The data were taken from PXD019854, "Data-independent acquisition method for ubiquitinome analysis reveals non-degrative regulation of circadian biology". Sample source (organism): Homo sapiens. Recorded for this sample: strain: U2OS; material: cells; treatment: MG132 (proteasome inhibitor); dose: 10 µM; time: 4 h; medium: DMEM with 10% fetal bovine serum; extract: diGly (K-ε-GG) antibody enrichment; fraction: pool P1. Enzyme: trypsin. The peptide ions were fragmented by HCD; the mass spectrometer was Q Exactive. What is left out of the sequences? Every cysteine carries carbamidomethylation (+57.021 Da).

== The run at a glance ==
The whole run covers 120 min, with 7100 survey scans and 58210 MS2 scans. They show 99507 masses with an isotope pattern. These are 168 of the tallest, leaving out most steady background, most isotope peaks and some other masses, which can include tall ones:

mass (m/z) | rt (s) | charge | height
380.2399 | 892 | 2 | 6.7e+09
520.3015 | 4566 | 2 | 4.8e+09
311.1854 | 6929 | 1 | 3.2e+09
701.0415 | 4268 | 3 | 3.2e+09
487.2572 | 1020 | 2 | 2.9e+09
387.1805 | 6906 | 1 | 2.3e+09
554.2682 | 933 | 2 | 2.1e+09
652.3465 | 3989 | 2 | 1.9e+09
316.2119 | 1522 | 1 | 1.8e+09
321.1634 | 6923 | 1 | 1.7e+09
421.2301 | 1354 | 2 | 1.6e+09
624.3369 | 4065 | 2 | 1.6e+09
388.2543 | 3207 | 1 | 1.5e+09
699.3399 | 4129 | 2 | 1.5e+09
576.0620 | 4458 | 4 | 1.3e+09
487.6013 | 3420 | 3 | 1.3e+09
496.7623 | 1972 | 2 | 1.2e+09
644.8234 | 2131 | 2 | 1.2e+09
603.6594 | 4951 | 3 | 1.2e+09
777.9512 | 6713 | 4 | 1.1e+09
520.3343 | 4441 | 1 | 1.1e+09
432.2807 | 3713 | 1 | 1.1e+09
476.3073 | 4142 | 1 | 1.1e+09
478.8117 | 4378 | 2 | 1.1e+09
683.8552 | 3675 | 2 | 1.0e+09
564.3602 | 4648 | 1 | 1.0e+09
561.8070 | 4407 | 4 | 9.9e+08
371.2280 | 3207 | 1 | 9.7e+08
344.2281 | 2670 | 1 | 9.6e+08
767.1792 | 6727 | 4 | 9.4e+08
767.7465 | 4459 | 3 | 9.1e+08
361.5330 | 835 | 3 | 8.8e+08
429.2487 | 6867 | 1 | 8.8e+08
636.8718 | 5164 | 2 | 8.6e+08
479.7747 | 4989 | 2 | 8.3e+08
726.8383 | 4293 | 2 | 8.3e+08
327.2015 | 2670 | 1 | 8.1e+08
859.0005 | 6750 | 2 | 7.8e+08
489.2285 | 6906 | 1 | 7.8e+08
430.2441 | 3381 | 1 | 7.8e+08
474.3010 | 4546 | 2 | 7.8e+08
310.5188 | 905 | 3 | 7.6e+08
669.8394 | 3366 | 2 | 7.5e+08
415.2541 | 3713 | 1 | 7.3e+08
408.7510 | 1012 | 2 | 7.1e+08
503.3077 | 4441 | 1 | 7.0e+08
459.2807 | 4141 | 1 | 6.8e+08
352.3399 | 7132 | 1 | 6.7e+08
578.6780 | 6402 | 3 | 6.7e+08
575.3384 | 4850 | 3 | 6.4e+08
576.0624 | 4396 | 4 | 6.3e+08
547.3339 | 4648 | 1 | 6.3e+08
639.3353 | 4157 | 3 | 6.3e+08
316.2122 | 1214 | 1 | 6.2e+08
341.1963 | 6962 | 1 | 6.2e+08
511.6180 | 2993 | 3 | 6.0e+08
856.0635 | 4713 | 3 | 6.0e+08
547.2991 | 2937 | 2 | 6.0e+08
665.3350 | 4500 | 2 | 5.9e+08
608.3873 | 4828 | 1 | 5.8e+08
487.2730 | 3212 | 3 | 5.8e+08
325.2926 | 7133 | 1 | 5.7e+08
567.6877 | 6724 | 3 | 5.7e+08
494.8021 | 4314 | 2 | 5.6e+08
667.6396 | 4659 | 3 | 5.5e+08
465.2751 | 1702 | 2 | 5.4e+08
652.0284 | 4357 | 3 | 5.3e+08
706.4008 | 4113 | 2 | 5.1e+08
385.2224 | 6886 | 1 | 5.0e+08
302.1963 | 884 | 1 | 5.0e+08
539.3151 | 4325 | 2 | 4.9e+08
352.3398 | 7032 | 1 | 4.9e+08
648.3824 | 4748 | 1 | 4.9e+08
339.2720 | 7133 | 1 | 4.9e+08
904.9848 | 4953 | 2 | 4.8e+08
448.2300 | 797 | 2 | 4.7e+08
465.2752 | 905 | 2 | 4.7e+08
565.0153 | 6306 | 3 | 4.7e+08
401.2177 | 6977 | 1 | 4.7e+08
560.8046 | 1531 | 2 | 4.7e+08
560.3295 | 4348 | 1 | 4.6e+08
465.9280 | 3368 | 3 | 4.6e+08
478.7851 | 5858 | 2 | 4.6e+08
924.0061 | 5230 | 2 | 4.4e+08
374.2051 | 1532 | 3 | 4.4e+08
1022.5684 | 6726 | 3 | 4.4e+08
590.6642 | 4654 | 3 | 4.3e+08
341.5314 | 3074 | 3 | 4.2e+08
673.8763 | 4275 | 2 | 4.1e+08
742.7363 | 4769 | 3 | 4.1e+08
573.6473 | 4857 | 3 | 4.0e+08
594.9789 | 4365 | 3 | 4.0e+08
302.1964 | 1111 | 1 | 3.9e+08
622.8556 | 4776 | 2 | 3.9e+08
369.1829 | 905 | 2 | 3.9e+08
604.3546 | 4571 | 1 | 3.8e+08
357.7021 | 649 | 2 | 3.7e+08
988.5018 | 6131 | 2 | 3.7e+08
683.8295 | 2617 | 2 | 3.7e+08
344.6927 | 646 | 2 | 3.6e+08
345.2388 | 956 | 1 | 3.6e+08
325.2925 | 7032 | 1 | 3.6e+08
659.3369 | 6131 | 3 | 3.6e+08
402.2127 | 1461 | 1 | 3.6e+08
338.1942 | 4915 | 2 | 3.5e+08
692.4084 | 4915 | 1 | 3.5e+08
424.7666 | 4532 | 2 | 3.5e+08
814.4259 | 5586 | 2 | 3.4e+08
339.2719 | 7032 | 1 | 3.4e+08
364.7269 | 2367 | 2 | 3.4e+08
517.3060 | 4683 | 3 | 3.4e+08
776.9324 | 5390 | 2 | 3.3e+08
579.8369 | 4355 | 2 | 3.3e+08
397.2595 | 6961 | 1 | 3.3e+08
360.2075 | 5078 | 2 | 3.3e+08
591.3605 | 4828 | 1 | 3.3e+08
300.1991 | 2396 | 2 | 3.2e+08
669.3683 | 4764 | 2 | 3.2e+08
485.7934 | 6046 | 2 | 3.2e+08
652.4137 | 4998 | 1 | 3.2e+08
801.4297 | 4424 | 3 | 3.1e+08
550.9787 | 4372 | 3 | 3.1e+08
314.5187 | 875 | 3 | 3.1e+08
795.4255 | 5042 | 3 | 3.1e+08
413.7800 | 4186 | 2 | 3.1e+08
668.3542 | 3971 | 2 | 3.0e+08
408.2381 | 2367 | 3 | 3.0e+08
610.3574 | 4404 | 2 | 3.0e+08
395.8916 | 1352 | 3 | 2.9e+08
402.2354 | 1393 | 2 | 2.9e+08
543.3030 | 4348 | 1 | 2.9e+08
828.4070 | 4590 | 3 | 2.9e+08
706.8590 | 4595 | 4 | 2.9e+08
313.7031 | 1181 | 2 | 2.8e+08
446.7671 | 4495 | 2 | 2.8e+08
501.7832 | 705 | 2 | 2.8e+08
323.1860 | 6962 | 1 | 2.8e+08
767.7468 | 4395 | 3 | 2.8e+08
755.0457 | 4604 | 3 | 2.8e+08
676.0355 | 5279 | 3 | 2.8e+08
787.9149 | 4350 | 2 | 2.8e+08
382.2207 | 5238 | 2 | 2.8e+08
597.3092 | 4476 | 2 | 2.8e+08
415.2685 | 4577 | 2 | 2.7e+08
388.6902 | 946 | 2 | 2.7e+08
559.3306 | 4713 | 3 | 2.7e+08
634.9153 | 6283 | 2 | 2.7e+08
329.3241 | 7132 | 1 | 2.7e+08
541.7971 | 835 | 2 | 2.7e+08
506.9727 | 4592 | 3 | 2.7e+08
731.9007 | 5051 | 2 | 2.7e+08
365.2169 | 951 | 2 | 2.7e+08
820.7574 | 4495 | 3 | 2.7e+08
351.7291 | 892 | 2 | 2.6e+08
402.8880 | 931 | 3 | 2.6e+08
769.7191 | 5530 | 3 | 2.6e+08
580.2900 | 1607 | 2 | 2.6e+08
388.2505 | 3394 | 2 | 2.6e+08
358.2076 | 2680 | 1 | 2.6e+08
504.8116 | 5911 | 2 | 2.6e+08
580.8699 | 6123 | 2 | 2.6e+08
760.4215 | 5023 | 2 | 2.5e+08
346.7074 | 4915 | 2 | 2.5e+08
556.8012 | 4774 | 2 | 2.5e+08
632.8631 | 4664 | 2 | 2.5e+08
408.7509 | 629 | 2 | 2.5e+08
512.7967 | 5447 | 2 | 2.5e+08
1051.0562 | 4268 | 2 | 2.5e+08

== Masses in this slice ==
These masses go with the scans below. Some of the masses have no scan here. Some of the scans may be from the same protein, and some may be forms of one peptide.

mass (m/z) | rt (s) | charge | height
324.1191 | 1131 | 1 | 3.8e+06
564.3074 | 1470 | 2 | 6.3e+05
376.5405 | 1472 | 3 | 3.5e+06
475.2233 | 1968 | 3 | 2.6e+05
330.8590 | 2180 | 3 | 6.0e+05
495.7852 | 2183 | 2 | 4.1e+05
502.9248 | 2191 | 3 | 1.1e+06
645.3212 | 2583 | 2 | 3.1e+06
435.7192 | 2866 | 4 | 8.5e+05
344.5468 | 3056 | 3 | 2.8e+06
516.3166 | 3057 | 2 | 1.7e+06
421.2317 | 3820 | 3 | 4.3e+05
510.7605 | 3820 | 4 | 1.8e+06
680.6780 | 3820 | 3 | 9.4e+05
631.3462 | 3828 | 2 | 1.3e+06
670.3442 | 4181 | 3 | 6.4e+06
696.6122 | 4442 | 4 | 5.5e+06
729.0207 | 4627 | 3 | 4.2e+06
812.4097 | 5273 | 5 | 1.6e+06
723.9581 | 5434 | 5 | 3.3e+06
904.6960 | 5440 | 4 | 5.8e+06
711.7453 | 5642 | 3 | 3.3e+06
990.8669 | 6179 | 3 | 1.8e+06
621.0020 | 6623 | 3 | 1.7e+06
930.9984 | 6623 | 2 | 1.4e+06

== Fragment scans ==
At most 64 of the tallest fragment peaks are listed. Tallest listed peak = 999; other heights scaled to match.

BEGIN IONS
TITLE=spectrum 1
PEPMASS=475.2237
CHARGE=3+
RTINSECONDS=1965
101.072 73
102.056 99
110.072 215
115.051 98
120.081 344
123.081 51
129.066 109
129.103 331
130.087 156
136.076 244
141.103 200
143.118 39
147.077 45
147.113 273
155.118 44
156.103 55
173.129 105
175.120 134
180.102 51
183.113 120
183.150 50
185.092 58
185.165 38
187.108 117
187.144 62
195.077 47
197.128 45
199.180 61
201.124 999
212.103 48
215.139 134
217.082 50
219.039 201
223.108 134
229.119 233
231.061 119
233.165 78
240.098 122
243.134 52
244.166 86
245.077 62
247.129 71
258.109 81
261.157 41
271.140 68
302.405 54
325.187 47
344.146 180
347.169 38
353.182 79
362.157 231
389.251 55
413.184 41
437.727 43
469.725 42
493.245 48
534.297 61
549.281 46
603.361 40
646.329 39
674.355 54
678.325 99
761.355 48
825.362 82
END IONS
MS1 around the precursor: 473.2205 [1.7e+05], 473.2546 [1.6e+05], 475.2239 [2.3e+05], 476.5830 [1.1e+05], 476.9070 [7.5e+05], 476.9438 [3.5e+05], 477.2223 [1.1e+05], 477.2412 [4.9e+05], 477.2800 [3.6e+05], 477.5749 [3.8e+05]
Proposed peptides:
1. DLEQLM[Oxidation]ECK[GG]K 99%
Peak annotations: 147.11 = y1; 389.25 = y2; 549.28 = y3; 678.33 = y4; 825.36 = y5; 413.18 = y5^2+; 469.73 = y6^2+; 229.12 = b2; 129.10 = y1-H2O; 130.09 = y1-NH3; 437.73 = y6-CH4SO^2+; 201.12 = a2; 101.07 = Imm-Q; 102.06 = Imm-E

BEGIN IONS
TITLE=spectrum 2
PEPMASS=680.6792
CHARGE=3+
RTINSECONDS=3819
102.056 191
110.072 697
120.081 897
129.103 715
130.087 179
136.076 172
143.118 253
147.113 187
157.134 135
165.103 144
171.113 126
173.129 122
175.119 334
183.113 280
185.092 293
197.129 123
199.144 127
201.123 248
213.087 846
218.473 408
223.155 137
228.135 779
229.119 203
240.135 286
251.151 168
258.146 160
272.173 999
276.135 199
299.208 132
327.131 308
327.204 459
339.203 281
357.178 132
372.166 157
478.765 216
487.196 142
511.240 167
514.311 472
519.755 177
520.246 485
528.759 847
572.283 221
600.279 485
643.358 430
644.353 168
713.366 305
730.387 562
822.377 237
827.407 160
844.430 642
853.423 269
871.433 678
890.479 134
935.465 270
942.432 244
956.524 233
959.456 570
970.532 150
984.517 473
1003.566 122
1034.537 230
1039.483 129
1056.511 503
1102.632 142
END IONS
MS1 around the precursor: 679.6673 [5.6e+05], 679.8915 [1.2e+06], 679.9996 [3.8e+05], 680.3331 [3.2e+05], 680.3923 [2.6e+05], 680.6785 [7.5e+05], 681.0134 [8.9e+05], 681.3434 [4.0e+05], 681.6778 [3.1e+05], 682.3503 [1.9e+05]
Proposed peptides:
1. IDSFHITGLPDNSEK[GG]PR 99%
Peak annotations: 175.12 = y1; 272.17 = y2; 514.31 = y3; 643.36 = y4; 730.39 = y5; 844.43 = y6; 959.46 = y7; 1056.51 = y8; 528.76 = y8^2+; 229.12 = b2; 600.28 = b5; 713.37 = b6; 871.43 = b8; 984.52 = b9; 827.41 = y6-NH3; 942.43 = y7-NH3; 1039.48 = y8-NH3; 519.76 = y8-H2O^2+; 520.25 = y8-NH3^2+; 853.42 = b8-H2O; 201.12 = a2; 572.28 = a5; 956.52 = a9; 143.12 = internal GL-CO; 171.11 = internal GL; 185.09 = internal PD-CO; 213.09 = internal PD; 223.16 = internal HI-CO; 251.15 = internal HI; 327.13 = internal PDN; 372.17 = internal SFH; 487.20 = internal DSFH; 102.06 = Imm-E; 110.07 = Imm-H; 120.08 = Imm-F

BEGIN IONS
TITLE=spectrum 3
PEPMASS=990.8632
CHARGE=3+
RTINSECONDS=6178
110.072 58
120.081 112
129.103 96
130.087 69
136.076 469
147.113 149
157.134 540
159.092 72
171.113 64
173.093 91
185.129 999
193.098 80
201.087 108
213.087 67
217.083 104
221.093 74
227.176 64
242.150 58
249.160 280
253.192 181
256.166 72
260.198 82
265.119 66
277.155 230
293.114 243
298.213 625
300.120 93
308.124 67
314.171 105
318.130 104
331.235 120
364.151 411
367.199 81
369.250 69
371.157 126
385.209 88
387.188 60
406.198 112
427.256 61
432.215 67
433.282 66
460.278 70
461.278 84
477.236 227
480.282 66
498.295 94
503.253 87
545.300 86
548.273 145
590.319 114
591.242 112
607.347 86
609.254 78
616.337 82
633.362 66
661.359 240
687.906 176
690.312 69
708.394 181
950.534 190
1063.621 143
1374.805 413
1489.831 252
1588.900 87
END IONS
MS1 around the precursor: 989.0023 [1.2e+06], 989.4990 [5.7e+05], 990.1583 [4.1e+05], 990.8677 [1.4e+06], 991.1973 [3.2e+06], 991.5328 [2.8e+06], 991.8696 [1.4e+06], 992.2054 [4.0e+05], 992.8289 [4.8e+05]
Proposed peptides:
1. ALLYEAIGYSETAVDPTLLK[GG]TFEALK 99%
Peak annotations: 147.11 = y1; 260.20 = y2; 331.24 = y3; 460.28 = y4; 607.35 = y5; 708.39 = y6; 950.53 = y7; 1063.62 = y8; 1374.81 = y11; 687.91 = y11^2+; 1489.83 = y12; 1588.90 = y13; 185.13 = b2; 298.21 = b3; 461.28 = b4; 590.32 = b5; 661.36 = b6; 129.10 = y1-H2O; 130.09 = y1-NH3; 157.13 = a2; 433.28 = a4; 633.36 = a6; 171.11 = internal IG; 173.09 = internal TA; 193.10 = internal GY-CO; 201.09 = internal EA; 213.09 = internal DP; 217.08 = internal SE; 221.09 = internal GY; 227.18 = internal LL; 242.15 = internal AIG; 249.16 = internal LY-CO; 265.12 = internal YE-CO; 277.16 = internal LY; 293.11 = internal YE; 300.12 = internal SET-H2O; 308.12 = internal GYS; 314.17 = internal EAI; 318.13 = internal SET; 364.15 = internal YEA; 387.19 = internal TAVD; 406.20 = internal LYE; 477.24 = internal LYEA; 120.08 = Imm-F; 136.08 = Imm-Y

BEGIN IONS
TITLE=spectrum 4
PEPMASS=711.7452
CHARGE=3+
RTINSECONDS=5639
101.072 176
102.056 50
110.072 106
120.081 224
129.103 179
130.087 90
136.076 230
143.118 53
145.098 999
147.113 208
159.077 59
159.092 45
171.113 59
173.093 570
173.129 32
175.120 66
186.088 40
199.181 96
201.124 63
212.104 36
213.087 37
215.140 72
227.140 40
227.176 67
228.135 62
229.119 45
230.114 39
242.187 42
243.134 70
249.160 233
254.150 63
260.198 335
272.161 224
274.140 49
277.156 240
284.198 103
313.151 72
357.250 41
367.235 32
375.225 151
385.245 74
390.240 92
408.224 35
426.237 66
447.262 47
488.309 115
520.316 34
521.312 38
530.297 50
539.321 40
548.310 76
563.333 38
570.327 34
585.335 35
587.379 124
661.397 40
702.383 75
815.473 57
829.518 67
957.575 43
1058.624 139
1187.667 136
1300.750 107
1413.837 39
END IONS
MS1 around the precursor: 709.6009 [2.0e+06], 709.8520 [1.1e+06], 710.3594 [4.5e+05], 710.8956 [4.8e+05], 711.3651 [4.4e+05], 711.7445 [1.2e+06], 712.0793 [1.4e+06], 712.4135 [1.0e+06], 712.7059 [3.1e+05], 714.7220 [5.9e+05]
Proposed peptides:
1. TATGLLYIIETQK[GG]VLDLK 99%
Peak annotations: 147.11 = y1; 260.20 = y2; 375.23 = y3; 488.31 = y4; 587.38 = y5; 829.52 = y6; 957.58 = y7; 1058.62 = y8; 1187.67 = y9; 1300.75 = y10; 1413.84 = y11; 173.09 = b2; 274.14 = b3; 129.10 = y1-H2O; 130.09 = y1-NH3; 242.19 = y2-H2O; 585.34 = y9-H2O^2+; 313.15 = b4-H2O; 426.24 = b5-H2O; 539.32 = b6-H2O; 702.38 = b7-H2O; 815.47 = b8-H2O; 145.10 = a2; 143.12 = internal GL-CO; 159.08 = internal TG; 171.11 = internal GL; 199.18 = internal LL-CO; 201.12 = internal LD-CO; 212.10 = internal TQ-H2O; 215.14 = internal IE-CO; 227.18 = internal LL; 229.12 = internal LD; 230.11 = internal TQ; 243.13 = internal IE; 249.16 = internal LY-CO; 254.15 = internal TGL-H2O; 272.16 = internal TGL; 277.16 = internal LY; 284.20 = internal GLL; 385.25 = internal TGLL; 390.24 = internal LLY; 447.26 = internal GLLY; 570.33 = internal K[GG]VLD; 101.07 = Imm-Q; 102.06 = Imm-E; 136.08 = Imm-Y

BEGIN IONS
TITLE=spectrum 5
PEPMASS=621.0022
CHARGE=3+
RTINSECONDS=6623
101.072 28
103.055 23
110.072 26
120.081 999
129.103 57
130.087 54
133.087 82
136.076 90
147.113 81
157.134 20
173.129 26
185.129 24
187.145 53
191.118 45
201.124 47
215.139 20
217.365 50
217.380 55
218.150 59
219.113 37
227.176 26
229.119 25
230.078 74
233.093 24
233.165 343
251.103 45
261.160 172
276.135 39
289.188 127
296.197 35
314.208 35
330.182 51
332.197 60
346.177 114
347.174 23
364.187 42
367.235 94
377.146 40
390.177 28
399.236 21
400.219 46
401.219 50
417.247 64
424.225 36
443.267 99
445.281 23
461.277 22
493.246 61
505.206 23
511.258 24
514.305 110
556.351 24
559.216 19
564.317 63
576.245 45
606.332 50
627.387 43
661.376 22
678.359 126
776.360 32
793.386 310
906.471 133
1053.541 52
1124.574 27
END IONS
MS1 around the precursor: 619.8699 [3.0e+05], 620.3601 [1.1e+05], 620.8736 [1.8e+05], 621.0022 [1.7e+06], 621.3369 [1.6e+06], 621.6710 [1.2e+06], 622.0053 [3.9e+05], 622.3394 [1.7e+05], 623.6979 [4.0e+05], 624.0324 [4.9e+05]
Proposed peptides:
1. FLYSILAFIDNFQAAK 99%
Peak annotations: 147.11 = y1; 218.15 = y2; 289.19 = y3; 417.25 = y4; 564.32 = y5; 678.36 = y6; 793.39 = y7; 906.47 = y8; 1053.54 = y9; 1124.57 = y10; 261.16 = b2; 424.23 = b3; 511.26 = b4; 129.10 = y1-H2O; 130.09 = y1-NH3; 201.12 = y2-NH3; 399.24 = y4-H2O; 400.22 = y4-NH3; 776.36 = y7-NH3; 493.25 = b4-H2O; 606.33 = b5-H2O; 233.17 = a2; 157.13 = internal LA-CO; 185.13 = internal LA; 191.12 = internal AF-CO; 219.11 = internal AF; 227.18 = internal IL; 229.12 = internal ID; 230.08 = internal DN; 233.09 = internal YS-H2O; 251.10 = internal YS; 276.14 = internal FQ; 296.20 = internal SIL-H2O; 314.21 = internal SIL; 332.20 = internal LAF; 346.18 = internal LYS-H2O; 347.17 = internal FQA; 364.19 = internal LYS; 377.15 = internal DNF; 390.18 = internal NFQ; 445.28 = internal ILAF; 505.21 = internal DNFQ; 101.07 = Imm-Q; 120.08 = Imm-F; 136.08 = Imm-Y

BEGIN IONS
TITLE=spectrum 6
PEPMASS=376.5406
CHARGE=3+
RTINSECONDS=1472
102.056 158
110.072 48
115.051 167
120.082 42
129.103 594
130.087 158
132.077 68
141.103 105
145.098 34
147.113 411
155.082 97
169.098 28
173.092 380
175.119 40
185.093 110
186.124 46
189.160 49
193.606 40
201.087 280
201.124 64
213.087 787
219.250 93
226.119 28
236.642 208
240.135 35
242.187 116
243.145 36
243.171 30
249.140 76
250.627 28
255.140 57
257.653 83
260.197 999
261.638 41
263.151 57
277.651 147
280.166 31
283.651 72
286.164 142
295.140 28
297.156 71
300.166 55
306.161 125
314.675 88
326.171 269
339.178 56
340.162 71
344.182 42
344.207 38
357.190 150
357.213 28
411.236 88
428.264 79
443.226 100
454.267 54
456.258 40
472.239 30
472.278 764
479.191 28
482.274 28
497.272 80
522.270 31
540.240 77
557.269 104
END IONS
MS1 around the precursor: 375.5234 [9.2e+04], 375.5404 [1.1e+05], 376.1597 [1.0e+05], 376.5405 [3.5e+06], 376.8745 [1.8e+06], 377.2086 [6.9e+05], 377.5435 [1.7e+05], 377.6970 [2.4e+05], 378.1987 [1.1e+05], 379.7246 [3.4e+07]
Proposed peptides:
1. AEK[GG]NVPDLK 99%
Peak annotations: 147.11 = y1; 260.20 = y2; 472.28 = y4; 236.64 = y4^2+; 201.09 = b2; 443.23 = b3; 557.27 = b4; 129.10 = y1-H2O; 130.09 = y1-NH3; 242.19 = y2-H2O; 243.17 = y2-NH3; 357.21 = y3-H2O; 454.27 = y4-H2O; 540.24 = b4-NH3; 173.09 = a2; 185.09 = internal PD-CO; 213.09 = internal PD; 326.17 = internal PDL; 357.19 = internal K[GG]N; 456.26 = internal K[GG]NV; 102.06 = Imm-E

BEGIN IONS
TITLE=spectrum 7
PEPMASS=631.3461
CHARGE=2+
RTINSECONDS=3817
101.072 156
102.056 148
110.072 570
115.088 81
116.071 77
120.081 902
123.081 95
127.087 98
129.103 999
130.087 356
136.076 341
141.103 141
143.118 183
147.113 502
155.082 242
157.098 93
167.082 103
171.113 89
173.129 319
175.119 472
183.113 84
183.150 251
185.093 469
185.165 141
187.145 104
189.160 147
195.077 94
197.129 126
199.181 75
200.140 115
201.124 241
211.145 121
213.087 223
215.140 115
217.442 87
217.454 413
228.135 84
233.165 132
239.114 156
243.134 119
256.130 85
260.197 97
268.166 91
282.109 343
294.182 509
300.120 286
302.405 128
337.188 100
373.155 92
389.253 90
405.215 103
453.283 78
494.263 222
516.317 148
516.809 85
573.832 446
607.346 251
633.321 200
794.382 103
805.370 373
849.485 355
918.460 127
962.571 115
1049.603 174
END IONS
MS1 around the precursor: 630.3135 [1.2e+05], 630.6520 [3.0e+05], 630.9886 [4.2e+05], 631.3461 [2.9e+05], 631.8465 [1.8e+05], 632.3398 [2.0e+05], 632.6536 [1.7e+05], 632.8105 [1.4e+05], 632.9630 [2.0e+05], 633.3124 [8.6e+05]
Proposed peptides:
1. DPSLK[GG]LAEFK 99%
Peak annotations: 147.11 = y1; 294.18 = y2; 494.26 = y4; 607.35 = y5; 849.49 = y6; 962.57 = y7; 1049.60 = y8; 573.83 = y9^2+; 213.09 = b2; 300.12 = b3; 129.10 = y1-H2O; 130.09 = y1-NH3; 405.22 = y3-H2O; 195.08 = b2-H2O; 282.11 = b3-H2O; 185.09 = a2; 102.06 = Imm-E; 120.08 = Imm-F

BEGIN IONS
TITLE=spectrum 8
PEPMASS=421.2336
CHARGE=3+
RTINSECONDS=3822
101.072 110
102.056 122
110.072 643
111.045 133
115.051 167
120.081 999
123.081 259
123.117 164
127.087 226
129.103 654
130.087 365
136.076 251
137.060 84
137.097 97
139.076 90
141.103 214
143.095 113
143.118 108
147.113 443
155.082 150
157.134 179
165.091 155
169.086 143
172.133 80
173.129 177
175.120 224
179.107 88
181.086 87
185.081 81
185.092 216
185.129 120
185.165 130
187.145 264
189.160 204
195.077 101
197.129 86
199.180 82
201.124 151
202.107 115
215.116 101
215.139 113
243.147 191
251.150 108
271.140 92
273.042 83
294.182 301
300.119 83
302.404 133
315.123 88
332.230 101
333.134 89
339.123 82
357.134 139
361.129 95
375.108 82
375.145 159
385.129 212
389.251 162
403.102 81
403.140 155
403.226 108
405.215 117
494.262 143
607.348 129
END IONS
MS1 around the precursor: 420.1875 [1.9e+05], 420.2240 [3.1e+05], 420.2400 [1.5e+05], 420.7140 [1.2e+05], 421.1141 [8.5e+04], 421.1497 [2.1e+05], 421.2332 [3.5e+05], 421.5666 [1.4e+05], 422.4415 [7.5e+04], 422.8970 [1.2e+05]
The same neutral mass as scan 7, at another charge and at about the same time. Recurring here: that scan's b3, y1, y2, y4 and y5.
Proposed peptides:
1. DPSLK[GG]LAEFK 95%
Peak annotations: 147.11 = y1; 294.18 = y2; 494.26 = y4; 607.35 = y5; 300.12 = b3; 129.10 = y1-H2O; 130.09 = y1-NH3; 405.22 = y3-H2O; 195.08 = b2-H2O; 185.09 = a2; 102.06 = Imm-E; 120.08 = Imm-F

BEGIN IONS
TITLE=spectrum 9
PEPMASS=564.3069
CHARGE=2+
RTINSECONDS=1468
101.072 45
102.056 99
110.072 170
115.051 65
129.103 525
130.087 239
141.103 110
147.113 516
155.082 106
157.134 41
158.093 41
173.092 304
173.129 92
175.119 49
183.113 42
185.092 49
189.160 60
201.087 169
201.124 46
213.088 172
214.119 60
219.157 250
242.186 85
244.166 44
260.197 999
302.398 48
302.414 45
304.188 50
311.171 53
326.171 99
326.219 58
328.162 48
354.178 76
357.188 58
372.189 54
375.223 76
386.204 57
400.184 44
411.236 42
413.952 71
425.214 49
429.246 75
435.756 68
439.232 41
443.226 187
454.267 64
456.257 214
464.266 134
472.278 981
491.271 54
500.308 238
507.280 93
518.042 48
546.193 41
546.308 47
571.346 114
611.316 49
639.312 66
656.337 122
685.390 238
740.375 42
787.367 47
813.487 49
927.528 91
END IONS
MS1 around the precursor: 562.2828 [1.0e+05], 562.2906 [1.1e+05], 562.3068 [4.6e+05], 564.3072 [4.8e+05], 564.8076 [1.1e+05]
The same neutral mass as scan 6, in a different charge state and at about the same time. The peaks in common include that scan's b2, b3, y1, y2 and y4.
Proposed peptides:
1. AEK[GG]NVPDLK 99%
Peak annotations: 147.11 = y1; 260.20 = y2; 375.22 = y3; 472.28 = y4; 571.35 = y5; 685.39 = y6; 927.53 = y7; 464.27 = y7^2+; 201.09 = b2; 443.23 = b3; 656.34 = b5; 129.10 = y1-H2O; 130.09 = y1-NH3; 242.19 = y2-H2O; 454.27 = y4-H2O; 425.21 = b3-H2O; 639.31 = b5-NH3; 173.09 = a2; 185.09 = internal PD-CO; 213.09 = internal PD; 214.12 = internal NV; 311.17 = internal NVP; 326.17 = internal PDL; 354.18 = internal EK[GG]-H2O; 357.19 = internal K[GG]N; 372.19 = internal EK[GG]; 456.26 = internal K[GG]NV; 102.06 = Imm-E

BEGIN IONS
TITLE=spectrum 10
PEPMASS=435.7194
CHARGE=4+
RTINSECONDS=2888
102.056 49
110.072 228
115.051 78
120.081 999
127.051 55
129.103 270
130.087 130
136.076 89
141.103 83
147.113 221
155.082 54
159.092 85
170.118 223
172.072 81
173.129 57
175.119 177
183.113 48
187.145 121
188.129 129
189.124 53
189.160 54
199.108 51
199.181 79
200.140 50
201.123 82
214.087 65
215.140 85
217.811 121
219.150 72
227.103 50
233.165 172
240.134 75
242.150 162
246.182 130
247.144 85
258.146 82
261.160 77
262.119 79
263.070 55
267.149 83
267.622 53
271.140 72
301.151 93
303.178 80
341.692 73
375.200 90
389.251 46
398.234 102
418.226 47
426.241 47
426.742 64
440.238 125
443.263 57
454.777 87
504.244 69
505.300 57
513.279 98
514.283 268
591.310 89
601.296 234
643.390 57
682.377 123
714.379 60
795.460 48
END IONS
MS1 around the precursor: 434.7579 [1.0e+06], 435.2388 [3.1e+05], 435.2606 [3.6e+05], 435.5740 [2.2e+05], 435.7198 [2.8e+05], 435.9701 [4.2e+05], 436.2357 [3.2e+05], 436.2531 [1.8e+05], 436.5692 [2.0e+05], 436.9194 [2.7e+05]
Proposed peptides:
1. FFM[Oxidation]DSSTLIK[GG]HQR 99%
Peak annotations: 175.12 = y1; 303.18 = y2; 440.24 = y3; 682.38 = y4; 341.69 = y4^2+; 795.46 = y5; 398.23 = y5^2+; 454.78 = y6^2+; 505.30 = y7^2+; 267.15 = a2; 110.07 = Imm-H; 120.08 = Imm-F

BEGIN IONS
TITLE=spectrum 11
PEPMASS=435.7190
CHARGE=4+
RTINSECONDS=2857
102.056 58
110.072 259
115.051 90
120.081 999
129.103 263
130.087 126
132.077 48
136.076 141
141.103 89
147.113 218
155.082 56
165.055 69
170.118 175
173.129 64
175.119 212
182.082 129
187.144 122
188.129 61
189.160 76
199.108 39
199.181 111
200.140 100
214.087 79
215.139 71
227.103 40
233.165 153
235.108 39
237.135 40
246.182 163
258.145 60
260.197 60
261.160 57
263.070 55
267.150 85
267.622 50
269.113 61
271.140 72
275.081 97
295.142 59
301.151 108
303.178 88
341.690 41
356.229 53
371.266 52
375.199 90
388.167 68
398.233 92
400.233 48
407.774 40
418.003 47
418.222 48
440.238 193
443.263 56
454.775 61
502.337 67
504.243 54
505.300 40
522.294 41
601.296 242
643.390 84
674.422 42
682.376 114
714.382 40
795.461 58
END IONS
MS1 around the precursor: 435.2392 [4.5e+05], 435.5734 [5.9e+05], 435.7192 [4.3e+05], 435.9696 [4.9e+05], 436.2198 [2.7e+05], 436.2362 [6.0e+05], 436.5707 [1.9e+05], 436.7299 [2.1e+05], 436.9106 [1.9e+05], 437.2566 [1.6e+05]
Same precursor as scan 10. Shared peaks include scan 10's y2, y3, y4, y4^2+, y5, y5^2+, y6^2+ and y7^2+.
Proposed peptides:
1. FFM[Oxidation]DSSTLIK[GG]HQR 99%
Peak annotations: 175.12 = y1; 303.18 = y2; 440.24 = y3; 682.38 = y4; 341.69 = y4^2+; 795.46 = y5; 398.23 = y5^2+; 454.78 = y6^2+; 505.30 = y7^2+; 295.14 = b2; 267.15 = a2; 110.07 = Imm-H; 120.08 = Imm-F

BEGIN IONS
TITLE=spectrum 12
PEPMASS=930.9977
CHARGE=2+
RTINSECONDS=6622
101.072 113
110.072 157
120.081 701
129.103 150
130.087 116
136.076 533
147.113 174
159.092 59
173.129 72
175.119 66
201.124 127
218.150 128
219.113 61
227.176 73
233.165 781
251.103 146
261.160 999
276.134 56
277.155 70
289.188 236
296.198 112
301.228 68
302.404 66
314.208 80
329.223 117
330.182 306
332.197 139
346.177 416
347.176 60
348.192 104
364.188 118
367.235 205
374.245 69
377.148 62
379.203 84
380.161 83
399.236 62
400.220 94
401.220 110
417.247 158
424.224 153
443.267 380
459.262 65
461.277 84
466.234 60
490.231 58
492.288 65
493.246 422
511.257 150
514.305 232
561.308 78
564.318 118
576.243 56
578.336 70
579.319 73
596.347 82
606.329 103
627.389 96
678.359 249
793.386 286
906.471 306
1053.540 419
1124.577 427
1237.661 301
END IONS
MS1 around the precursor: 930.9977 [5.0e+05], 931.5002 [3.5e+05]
Same neutral mass as scan 5, at another charge and at about the same time. Recurring here: scan 5's y3, y4, y5, y6, y7, y8, y9 and y10.
Proposed peptides:
1. FLYSILAFIDNFQAAK 99%
Peak annotations: 147.11 = y1; 218.15 = y2; 289.19 = y3; 417.25 = y4; 564.32 = y5; 678.36 = y6; 793.39 = y7; 906.47 = y8; 1053.54 = y9; 1124.58 = y10; 1237.66 = y11; 261.16 = b2; 424.22 = b3; 511.26 = b4; 129.10 = y1-H2O; 130.09 = y1-NH3; 201.12 = y2-NH3; 399.24 = y4-H2O; 400.22 = y4-NH3; 493.25 = b4-H2O; 606.33 = b5-H2O; 233.17 = a2; 219.11 = internal AF; 227.18 = internal IL; 251.10 = internal YS; 276.13 = internal FQ; 277.16 = internal LY; 296.20 = internal SIL-H2O; 314.21 = internal SIL; 332.20 = internal LAF; 346.18 = internal LYS-H2O; 364.19 = internal LYS; 377.15 = internal DNF; 490.23 = internal FIDN; 101.07 = Imm-Q; 120.08 = Imm-F; 136.08 = Imm-Y

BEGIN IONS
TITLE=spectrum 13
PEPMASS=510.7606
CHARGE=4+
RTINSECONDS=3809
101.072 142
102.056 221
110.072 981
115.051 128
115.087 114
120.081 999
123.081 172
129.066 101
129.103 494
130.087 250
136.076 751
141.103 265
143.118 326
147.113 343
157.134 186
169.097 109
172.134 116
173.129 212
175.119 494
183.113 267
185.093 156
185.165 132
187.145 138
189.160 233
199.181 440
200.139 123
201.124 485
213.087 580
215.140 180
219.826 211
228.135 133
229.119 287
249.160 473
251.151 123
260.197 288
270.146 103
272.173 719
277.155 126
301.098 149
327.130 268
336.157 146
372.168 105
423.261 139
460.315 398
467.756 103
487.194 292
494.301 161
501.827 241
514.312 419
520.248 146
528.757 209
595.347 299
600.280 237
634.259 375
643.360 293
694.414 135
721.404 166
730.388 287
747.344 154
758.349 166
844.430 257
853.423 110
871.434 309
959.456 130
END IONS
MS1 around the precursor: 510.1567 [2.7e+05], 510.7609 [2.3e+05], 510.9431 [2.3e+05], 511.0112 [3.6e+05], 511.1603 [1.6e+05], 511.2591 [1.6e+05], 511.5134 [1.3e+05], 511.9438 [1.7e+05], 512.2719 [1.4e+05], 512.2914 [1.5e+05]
Same neutral mass as scan 2, at another charge and at about the same time. Recurring here: that scan's y1, y2, y3, y4, y5, y6, y7 and y8^2+.
Proposed peptides:
1. IDSFHITGLPDNSEK[GG]PR 99%
Peak annotations: 175.12 = y1; 272.17 = y2; 514.31 = y3; 643.36 = y4; 730.39 = y5; 844.43 = y6; 959.46 = y7; 528.76 = y8^2+; 229.12 = b2; 600.28 = b5; 871.43 = b8; 520.25 = y8-NH3^2+; 853.42 = b8-H2O; 201.12 = a2; 327.13 = internal PDN; 372.17 = internal SFH; 487.19 = internal DSFH; 102.06 = Imm-E; 110.07 = Imm-H; 120.08 = Imm-F

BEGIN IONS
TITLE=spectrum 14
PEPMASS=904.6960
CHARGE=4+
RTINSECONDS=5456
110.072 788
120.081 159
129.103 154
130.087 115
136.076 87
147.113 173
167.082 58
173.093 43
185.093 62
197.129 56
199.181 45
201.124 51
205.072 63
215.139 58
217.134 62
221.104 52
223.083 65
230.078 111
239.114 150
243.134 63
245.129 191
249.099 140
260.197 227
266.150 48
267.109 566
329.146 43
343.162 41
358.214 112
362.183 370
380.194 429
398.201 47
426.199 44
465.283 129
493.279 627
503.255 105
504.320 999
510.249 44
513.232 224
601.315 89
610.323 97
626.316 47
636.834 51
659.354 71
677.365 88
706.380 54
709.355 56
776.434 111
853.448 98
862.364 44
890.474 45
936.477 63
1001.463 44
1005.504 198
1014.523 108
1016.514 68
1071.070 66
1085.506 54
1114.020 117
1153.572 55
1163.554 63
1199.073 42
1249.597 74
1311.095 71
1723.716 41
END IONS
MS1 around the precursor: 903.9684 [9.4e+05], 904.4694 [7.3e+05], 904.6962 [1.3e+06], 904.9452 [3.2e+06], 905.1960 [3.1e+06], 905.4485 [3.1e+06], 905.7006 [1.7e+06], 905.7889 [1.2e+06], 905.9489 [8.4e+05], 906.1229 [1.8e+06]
Proposed peptides:
1. HELLPSVNDITAVGPAHFYATNDHYFSDPFLK 99%
Peak annotations: 147.11 = y1; 260.20 = y2; 504.32 = y4; 706.38 = y6; 853.45 = y7; 1016.51 = y8; 1153.57 = y9; 1001.46 = y16^2+; 1085.51 = y18^2+; 1114.02 = y19^2+; 1163.55 = y20^2+; 1199.07 = y21^2+; 1249.60 = y22^2+; 267.11 = b2; 380.19 = b3; 493.28 = b4; 677.37 = b6; 776.43 = b7; 890.47 = b8; 1005.50 = b9; 503.26 = b9^2+; 610.32 = b11^2+; 129.10 = y1-H2O; 130.09 = y1-NH3; 249.10 = b2-H2O; 362.18 = b3-H2O; 659.35 = b6-H2O; 601.32 = b11-H2O^2+; 636.83 = b12-H2O^2+; 239.11 = a2; 465.28 = a4; 167.08 = internal PS-H2O; 173.09 = internal TA; 185.09 = internal PS; 197.13 = internal IT-H2O; 215.14 = internal IT; 217.13 = internal PF-CO; 230.08 = internal ND; 243.13 = internal EL; 245.13 = internal PF; 329.15 = internal VND; 343.16 = internal NDI; 358.21 = internal PFL; 513.23 = internal PSVND; 626.32 = internal PSVNDI; 110.07 = Imm-H; 120.08 = Imm-F; 136.08 = Imm-Y

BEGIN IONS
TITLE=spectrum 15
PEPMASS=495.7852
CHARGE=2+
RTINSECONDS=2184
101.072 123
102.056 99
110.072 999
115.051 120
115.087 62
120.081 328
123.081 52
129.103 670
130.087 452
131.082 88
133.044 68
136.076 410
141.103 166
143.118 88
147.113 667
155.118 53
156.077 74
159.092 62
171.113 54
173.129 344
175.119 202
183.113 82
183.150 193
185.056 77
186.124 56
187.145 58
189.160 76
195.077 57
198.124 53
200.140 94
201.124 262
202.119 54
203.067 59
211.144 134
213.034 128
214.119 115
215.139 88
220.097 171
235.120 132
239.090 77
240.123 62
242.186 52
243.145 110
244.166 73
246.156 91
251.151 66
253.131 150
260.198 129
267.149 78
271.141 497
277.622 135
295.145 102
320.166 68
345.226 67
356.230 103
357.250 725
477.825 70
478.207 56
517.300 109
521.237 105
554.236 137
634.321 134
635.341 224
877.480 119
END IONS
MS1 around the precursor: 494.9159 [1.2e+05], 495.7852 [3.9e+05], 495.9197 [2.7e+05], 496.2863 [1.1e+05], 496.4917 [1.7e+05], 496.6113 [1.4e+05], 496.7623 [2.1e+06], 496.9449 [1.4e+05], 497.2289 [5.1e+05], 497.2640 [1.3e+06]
Proposed peptides:
1. IK[GG]YDPLK 99%
Peak annotations: 147.11 = y1; 260.20 = y2; 357.25 = y3; 635.34 = y5; 877.48 = y6; 356.23 = b2; 634.32 = b4; 129.10 = y1-H2O; 130.09 = y1-NH3; 242.19 = y2-H2O; 521.24 = internal K[GG]YD; 136.08 = Imm-Y

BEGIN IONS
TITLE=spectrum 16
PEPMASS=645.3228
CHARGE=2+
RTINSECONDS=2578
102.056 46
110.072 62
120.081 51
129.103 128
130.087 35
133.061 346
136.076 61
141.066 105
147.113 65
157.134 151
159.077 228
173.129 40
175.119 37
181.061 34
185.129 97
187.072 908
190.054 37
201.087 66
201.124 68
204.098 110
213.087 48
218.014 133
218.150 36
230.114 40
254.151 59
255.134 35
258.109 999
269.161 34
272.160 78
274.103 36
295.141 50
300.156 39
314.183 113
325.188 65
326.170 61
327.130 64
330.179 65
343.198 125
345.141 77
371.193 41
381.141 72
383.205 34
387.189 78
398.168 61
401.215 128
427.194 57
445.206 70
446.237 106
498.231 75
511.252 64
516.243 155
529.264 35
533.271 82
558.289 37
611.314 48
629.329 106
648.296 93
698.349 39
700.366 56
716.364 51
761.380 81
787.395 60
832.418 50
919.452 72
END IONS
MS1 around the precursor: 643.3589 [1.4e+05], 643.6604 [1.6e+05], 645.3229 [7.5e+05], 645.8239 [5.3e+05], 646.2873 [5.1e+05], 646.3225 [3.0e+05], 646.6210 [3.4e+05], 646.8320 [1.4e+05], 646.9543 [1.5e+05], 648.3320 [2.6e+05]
Proposed peptides:
1. GEALSALDSK[GG]AN 99%
Peak annotations: 133.06 = y1; 204.10 = y2; 446.24 = y3; 533.27 = y4; 648.30 = y5; 761.38 = y6; 832.42 = y7; 919.45 = y8; 187.07 = b2; 258.11 = b3; 371.19 = b4; 529.26 = b6; 516.24 = y4-NH3; 511.25 = b6-H2O; 159.08 = a2; 230.11 = a3; 343.20 = a4; 157.13 = internal AL-CO; 173.13 = internal LS-CO; 185.13 = internal AL; 201.09 = internal EA; 201.12 = internal LS; 254.15 = internal ALS-H2O; 272.16 = internal ALS; 300.16 = internal ALD; 314.18 = internal K[GG]A; 330.18 = internal SK[GG]; 383.21 = internal SK[GG]A-H2O; 387.19 = internal SALD; 401.22 = internal SK[GG]A; 427.19 = internal DSK[GG]-H2O; 445.21 = internal DSK[GG]; 558.29 = internal LDSK[GG]; 102.06 = Imm-E

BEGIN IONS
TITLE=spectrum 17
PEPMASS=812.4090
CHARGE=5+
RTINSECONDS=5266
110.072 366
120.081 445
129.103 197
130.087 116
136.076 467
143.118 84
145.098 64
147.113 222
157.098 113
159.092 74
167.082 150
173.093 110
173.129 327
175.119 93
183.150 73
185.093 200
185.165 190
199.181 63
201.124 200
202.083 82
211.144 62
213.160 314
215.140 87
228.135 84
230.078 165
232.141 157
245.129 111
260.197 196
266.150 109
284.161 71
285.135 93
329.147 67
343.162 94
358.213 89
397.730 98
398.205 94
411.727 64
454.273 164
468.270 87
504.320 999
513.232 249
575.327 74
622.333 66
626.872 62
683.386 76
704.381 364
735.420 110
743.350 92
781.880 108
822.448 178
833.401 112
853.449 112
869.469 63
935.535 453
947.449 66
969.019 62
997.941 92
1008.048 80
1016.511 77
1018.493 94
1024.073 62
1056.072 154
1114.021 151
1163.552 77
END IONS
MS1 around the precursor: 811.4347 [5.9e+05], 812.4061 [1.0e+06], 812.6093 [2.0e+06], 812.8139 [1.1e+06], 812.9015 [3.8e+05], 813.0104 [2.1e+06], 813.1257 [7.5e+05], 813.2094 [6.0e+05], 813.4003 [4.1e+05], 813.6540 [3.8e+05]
Against scan 14, this peptide measures about 442.25 Da heavier. Shared peaks include that scan's y1, y2, y4, y7, y8, y19^2+ and y20^2+. Shifted by that mass: that scan's b3 to 822.45 (b6 here), b4 to 935.54 (b7 here).
Proposed peptides:
1. TVK[GG]HELLPSVNDITAVGPAHFYATNDHYFSDPFLK 90%
Peak annotations: 147.11 = y1; 260.20 = y2; 504.32 = y4; 853.45 = y7; 1016.51 = y8; 1114.02 = y19^2+; 1163.55 = y20^2+; 833.40 = y22^3+; 947.45 = y25^3+; 201.12 = b2; 822.45 = b6; 411.73 = b6^2+; 935.54 = b7; 468.27 = b7^2+; 129.10 = y1-H2O; 130.09 = y1-NH3; 173.13 = a2; 145.10 = internal TA-CO; 157.10 = internal VG; 167.08 = internal PS-H2O; 173.09 = internal TA; 183.15 = internal LP-CO; 185.09 = internal PS; 202.08 = internal ND-CO; 211.14 = internal LP; 215.14 = internal IT; 228.14 = internal AVG; 230.08 = internal ND; 245.13 = internal PF; 266.15 = internal PSV-H2O; 284.16 = internal PSV; 285.14 = internal HF; 329.15 = internal VND; 343.16 = internal NDI; 358.21 = internal PFL; 398.21 = internal PSVN; 513.23 = internal PSVND; 622.33 = internal K[GG]HEL; 110.07 = Imm-H; 120.08 = Imm-F; 136.08 = Imm-Y

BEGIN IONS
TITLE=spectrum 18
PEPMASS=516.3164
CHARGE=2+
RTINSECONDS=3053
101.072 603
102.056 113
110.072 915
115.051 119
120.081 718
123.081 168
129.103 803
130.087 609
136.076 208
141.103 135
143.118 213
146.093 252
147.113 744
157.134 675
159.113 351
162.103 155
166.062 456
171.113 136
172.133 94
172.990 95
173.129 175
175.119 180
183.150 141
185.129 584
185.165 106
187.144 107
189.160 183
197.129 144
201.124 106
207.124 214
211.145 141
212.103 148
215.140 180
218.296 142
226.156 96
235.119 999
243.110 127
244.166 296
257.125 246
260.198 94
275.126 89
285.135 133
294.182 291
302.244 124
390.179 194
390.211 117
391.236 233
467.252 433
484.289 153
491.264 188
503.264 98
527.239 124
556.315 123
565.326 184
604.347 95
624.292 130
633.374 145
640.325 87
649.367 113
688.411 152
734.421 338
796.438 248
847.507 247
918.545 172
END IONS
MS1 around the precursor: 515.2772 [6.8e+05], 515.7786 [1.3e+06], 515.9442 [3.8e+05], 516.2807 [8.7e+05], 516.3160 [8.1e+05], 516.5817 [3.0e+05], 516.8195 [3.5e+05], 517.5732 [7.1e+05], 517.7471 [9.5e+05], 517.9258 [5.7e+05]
Proposed peptides:
1. LALTK[GG]FPK 99%
Peak annotations: 147.11 = y1; 244.17 = y2; 391.24 = y3; 633.37 = y4; 734.42 = y5; 847.51 = y6; 918.55 = y7; 185.13 = b2; 129.10 = y1-H2O; 130.09 = y1-NH3; 226.16 = y2-H2O; 157.13 = a2; 491.26 = internal TK[GG]F; 604.35 = internal LTK[GG]F; 120.08 = Imm-F

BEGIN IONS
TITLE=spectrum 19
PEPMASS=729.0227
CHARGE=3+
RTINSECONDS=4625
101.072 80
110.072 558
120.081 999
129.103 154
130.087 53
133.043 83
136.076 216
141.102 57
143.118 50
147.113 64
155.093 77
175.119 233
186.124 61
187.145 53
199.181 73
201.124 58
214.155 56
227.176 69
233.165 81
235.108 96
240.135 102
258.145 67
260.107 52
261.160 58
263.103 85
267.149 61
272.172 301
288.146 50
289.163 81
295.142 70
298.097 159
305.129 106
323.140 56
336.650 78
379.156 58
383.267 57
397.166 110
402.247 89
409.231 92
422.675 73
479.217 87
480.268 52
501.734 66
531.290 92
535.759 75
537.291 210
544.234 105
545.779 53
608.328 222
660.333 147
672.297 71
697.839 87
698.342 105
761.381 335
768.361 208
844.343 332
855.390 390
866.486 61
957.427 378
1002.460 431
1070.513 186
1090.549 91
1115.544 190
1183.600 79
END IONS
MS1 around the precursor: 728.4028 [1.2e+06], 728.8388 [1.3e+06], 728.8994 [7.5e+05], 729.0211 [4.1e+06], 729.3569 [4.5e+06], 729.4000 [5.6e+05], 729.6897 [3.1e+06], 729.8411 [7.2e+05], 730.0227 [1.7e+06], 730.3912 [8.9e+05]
Proposed peptides:
1. HCVFQGDLLLFSCAGAHPR 99%
Peak annotations: 175.12 = y1; 272.17 = y2; 409.23 = y3; 480.27 = y4; 537.29 = y5; 608.33 = y6; 768.36 = y7; 855.39 = y8; 1002.46 = y9; 501.73 = y9^2+; 1115.54 = y10; 298.10 = b2; 397.17 = b3; 544.23 = b4; 672.30 = b5; 336.65 = b5^2+; 844.34 = b7; 422.68 = b7^2+; 957.43 = b8; 479.22 = b8^2+; 1070.51 = b9; 535.76 = b9^2+; 1183.60 = b10; 379.16 = b3-H2O; 199.18 = internal LL-CO; 227.18 = internal LL; 233.17 = internal LF-CO; 235.11 = internal FS; 260.11 = internal CV; 261.16 = internal LF; 101.07 = Imm-Q; 110.07 = Imm-H; 120.08 = Imm-F; 133.04 = Imm-C(cam)

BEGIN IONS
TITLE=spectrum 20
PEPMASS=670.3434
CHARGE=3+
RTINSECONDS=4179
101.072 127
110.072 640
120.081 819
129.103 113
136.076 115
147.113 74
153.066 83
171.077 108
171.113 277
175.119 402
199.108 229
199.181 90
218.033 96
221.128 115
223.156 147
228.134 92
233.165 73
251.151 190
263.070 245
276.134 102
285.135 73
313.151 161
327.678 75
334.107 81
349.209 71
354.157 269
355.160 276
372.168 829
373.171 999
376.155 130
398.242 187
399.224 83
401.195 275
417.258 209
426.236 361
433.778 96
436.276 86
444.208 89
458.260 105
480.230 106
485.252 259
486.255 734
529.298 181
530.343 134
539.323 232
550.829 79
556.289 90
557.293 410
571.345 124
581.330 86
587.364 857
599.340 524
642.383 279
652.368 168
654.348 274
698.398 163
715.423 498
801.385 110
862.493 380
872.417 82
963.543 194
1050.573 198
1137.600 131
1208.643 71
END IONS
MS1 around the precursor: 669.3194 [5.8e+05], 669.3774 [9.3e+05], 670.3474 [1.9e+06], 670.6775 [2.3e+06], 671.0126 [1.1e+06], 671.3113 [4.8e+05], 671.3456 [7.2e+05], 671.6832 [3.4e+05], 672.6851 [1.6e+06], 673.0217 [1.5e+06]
Proposed peptides:
1. PTGGIIDM[Oxidation]ASSTFQGIK[GG]R 99%
Peak annotations: 175.12 = y1; 417.26 = y2; 530.34 = y3; 587.36 = y4; 715.42 = y5; 862.49 = y6; 963.54 = y7; 1050.57 = y8; 1137.60 = y9; 1208.64 = y10; 199.11 = b2; 313.15 = b4; 426.24 = b5; 539.32 = b6; 654.35 = b7; 801.39 = b8; 872.42 = b9; 698.40 = y5-NH3; 171.11 = a2; 228.13 = a3; 398.24 = a5; 334.11 = internal DM[Oxidation]A; 376.16 = internal IDM[Oxidation]; 399.22 = internal GIID; 101.07 = Imm-Q; 120.08 = Imm-F

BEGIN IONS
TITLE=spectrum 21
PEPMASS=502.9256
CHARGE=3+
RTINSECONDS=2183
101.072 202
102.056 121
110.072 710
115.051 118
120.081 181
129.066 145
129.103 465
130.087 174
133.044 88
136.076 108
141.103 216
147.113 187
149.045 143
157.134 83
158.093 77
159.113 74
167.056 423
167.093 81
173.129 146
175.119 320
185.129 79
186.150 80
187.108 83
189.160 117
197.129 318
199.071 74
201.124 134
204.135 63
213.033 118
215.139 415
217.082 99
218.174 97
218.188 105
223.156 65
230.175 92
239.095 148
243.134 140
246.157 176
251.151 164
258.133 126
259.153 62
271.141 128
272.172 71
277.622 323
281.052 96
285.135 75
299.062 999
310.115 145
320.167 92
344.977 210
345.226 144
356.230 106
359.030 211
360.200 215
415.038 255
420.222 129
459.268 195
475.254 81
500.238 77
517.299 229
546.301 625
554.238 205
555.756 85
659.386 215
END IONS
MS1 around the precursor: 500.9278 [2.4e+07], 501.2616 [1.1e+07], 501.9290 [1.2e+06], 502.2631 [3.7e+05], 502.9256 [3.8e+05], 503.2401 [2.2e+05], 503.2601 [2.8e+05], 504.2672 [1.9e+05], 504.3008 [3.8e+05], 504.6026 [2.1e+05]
Proposed peptides:
1. EISEM[Oxidation]K[GG]LSVNAR 99%
Peak annotations: 175.12 = y1; 246.16 = y2; 360.20 = y3; 459.27 = y4; 546.30 = y5; 659.39 = y6; 243.13 = b2; 158.09 = y1-NH3; 102.06 = a1; 215.14 = a2

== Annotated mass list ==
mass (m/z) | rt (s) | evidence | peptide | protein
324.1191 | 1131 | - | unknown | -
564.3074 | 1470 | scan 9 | AEK[GG]NVPDLK | VPS13A
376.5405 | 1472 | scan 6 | AEK[GG]NVPDLK | VPS13A
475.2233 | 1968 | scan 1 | DLEQLM[Oxidation]ECK[GG]K | IFT81
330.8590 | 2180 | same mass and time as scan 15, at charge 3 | IK[GG]YDPLK | VPS13A
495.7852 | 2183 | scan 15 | IK[GG]YDPLK | VPS13A
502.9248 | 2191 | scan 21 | EISEM[Oxidation]K[GG]LSVNAR | ARPC4
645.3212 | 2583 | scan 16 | GEALSALDSK[GG]AN | SEC22B
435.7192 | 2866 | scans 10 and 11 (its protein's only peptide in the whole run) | FFM[Oxidation]DSSTLIK[GG]HQR | ZNF548 (rests on one peptide)
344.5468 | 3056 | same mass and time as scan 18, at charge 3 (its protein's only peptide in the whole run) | LALTK[GG]FPK | PTAR1 (rests on one peptide)
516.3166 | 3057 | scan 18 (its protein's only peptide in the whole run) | LALTK[GG]FPK | PTAR1 (rests on one peptide)
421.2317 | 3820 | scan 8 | DPSLK[GG]LAEFK | VPS13A
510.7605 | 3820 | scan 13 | IDSFHITGLPDNSEK[GG]PR | VPS13A
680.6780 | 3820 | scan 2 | IDSFHITGLPDNSEK[GG]PR | VPS13A
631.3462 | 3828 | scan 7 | DPSLK[GG]LAEFK | VPS13A
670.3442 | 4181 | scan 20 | PTGGIIDM[Oxidation]ASSTFQGIK[GG]R | VPS13A
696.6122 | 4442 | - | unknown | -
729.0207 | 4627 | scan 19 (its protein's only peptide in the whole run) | HCVFQGDLLLFSCAGAHPR | MGAT5 (rests on one peptide)
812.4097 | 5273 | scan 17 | TVK[GG]HELLPSVNDITAVGPAHFYATNDHYFSDPFLK | PON2
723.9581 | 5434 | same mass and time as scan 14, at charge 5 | HELLPSVNDITAVGPAHFYATNDHYFSDPFLK | PON2
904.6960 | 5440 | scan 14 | HELLPSVNDITAVGPAHFYATNDHYFSDPFLK | PON2
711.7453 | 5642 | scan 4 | TATGLLYIIETQK[GG]VLDLK | VPS13A
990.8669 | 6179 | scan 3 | ALLYEAIGYSETAVDPTLLK[GG]TFEALK | VPS13A
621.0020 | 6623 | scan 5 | FLYSILAFIDNFQAAK | VPS13A
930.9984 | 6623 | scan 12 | FLYSILAFIDNFQAAK | VPS13A

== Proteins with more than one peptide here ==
- Scans 2, 3, 4, 5, 6, 7, 8, 9, 12, 13, 15 and 20: 8 peptides of Intermembrane lipid transfer protein VPS13A (VPS13A, Q96RL7). These scans cover residues 96-102, 464-489, 537-553, 631-648, 969-977, 1164-1179, 1422-1431 and 3009-3026 of its 3174 residues.
- Scans 14 and 17: 2 peptides of Serum paraoxonase/arylesterase 2 (PON2, Q15165). These scans cover residues 157-191 of its 354 residues.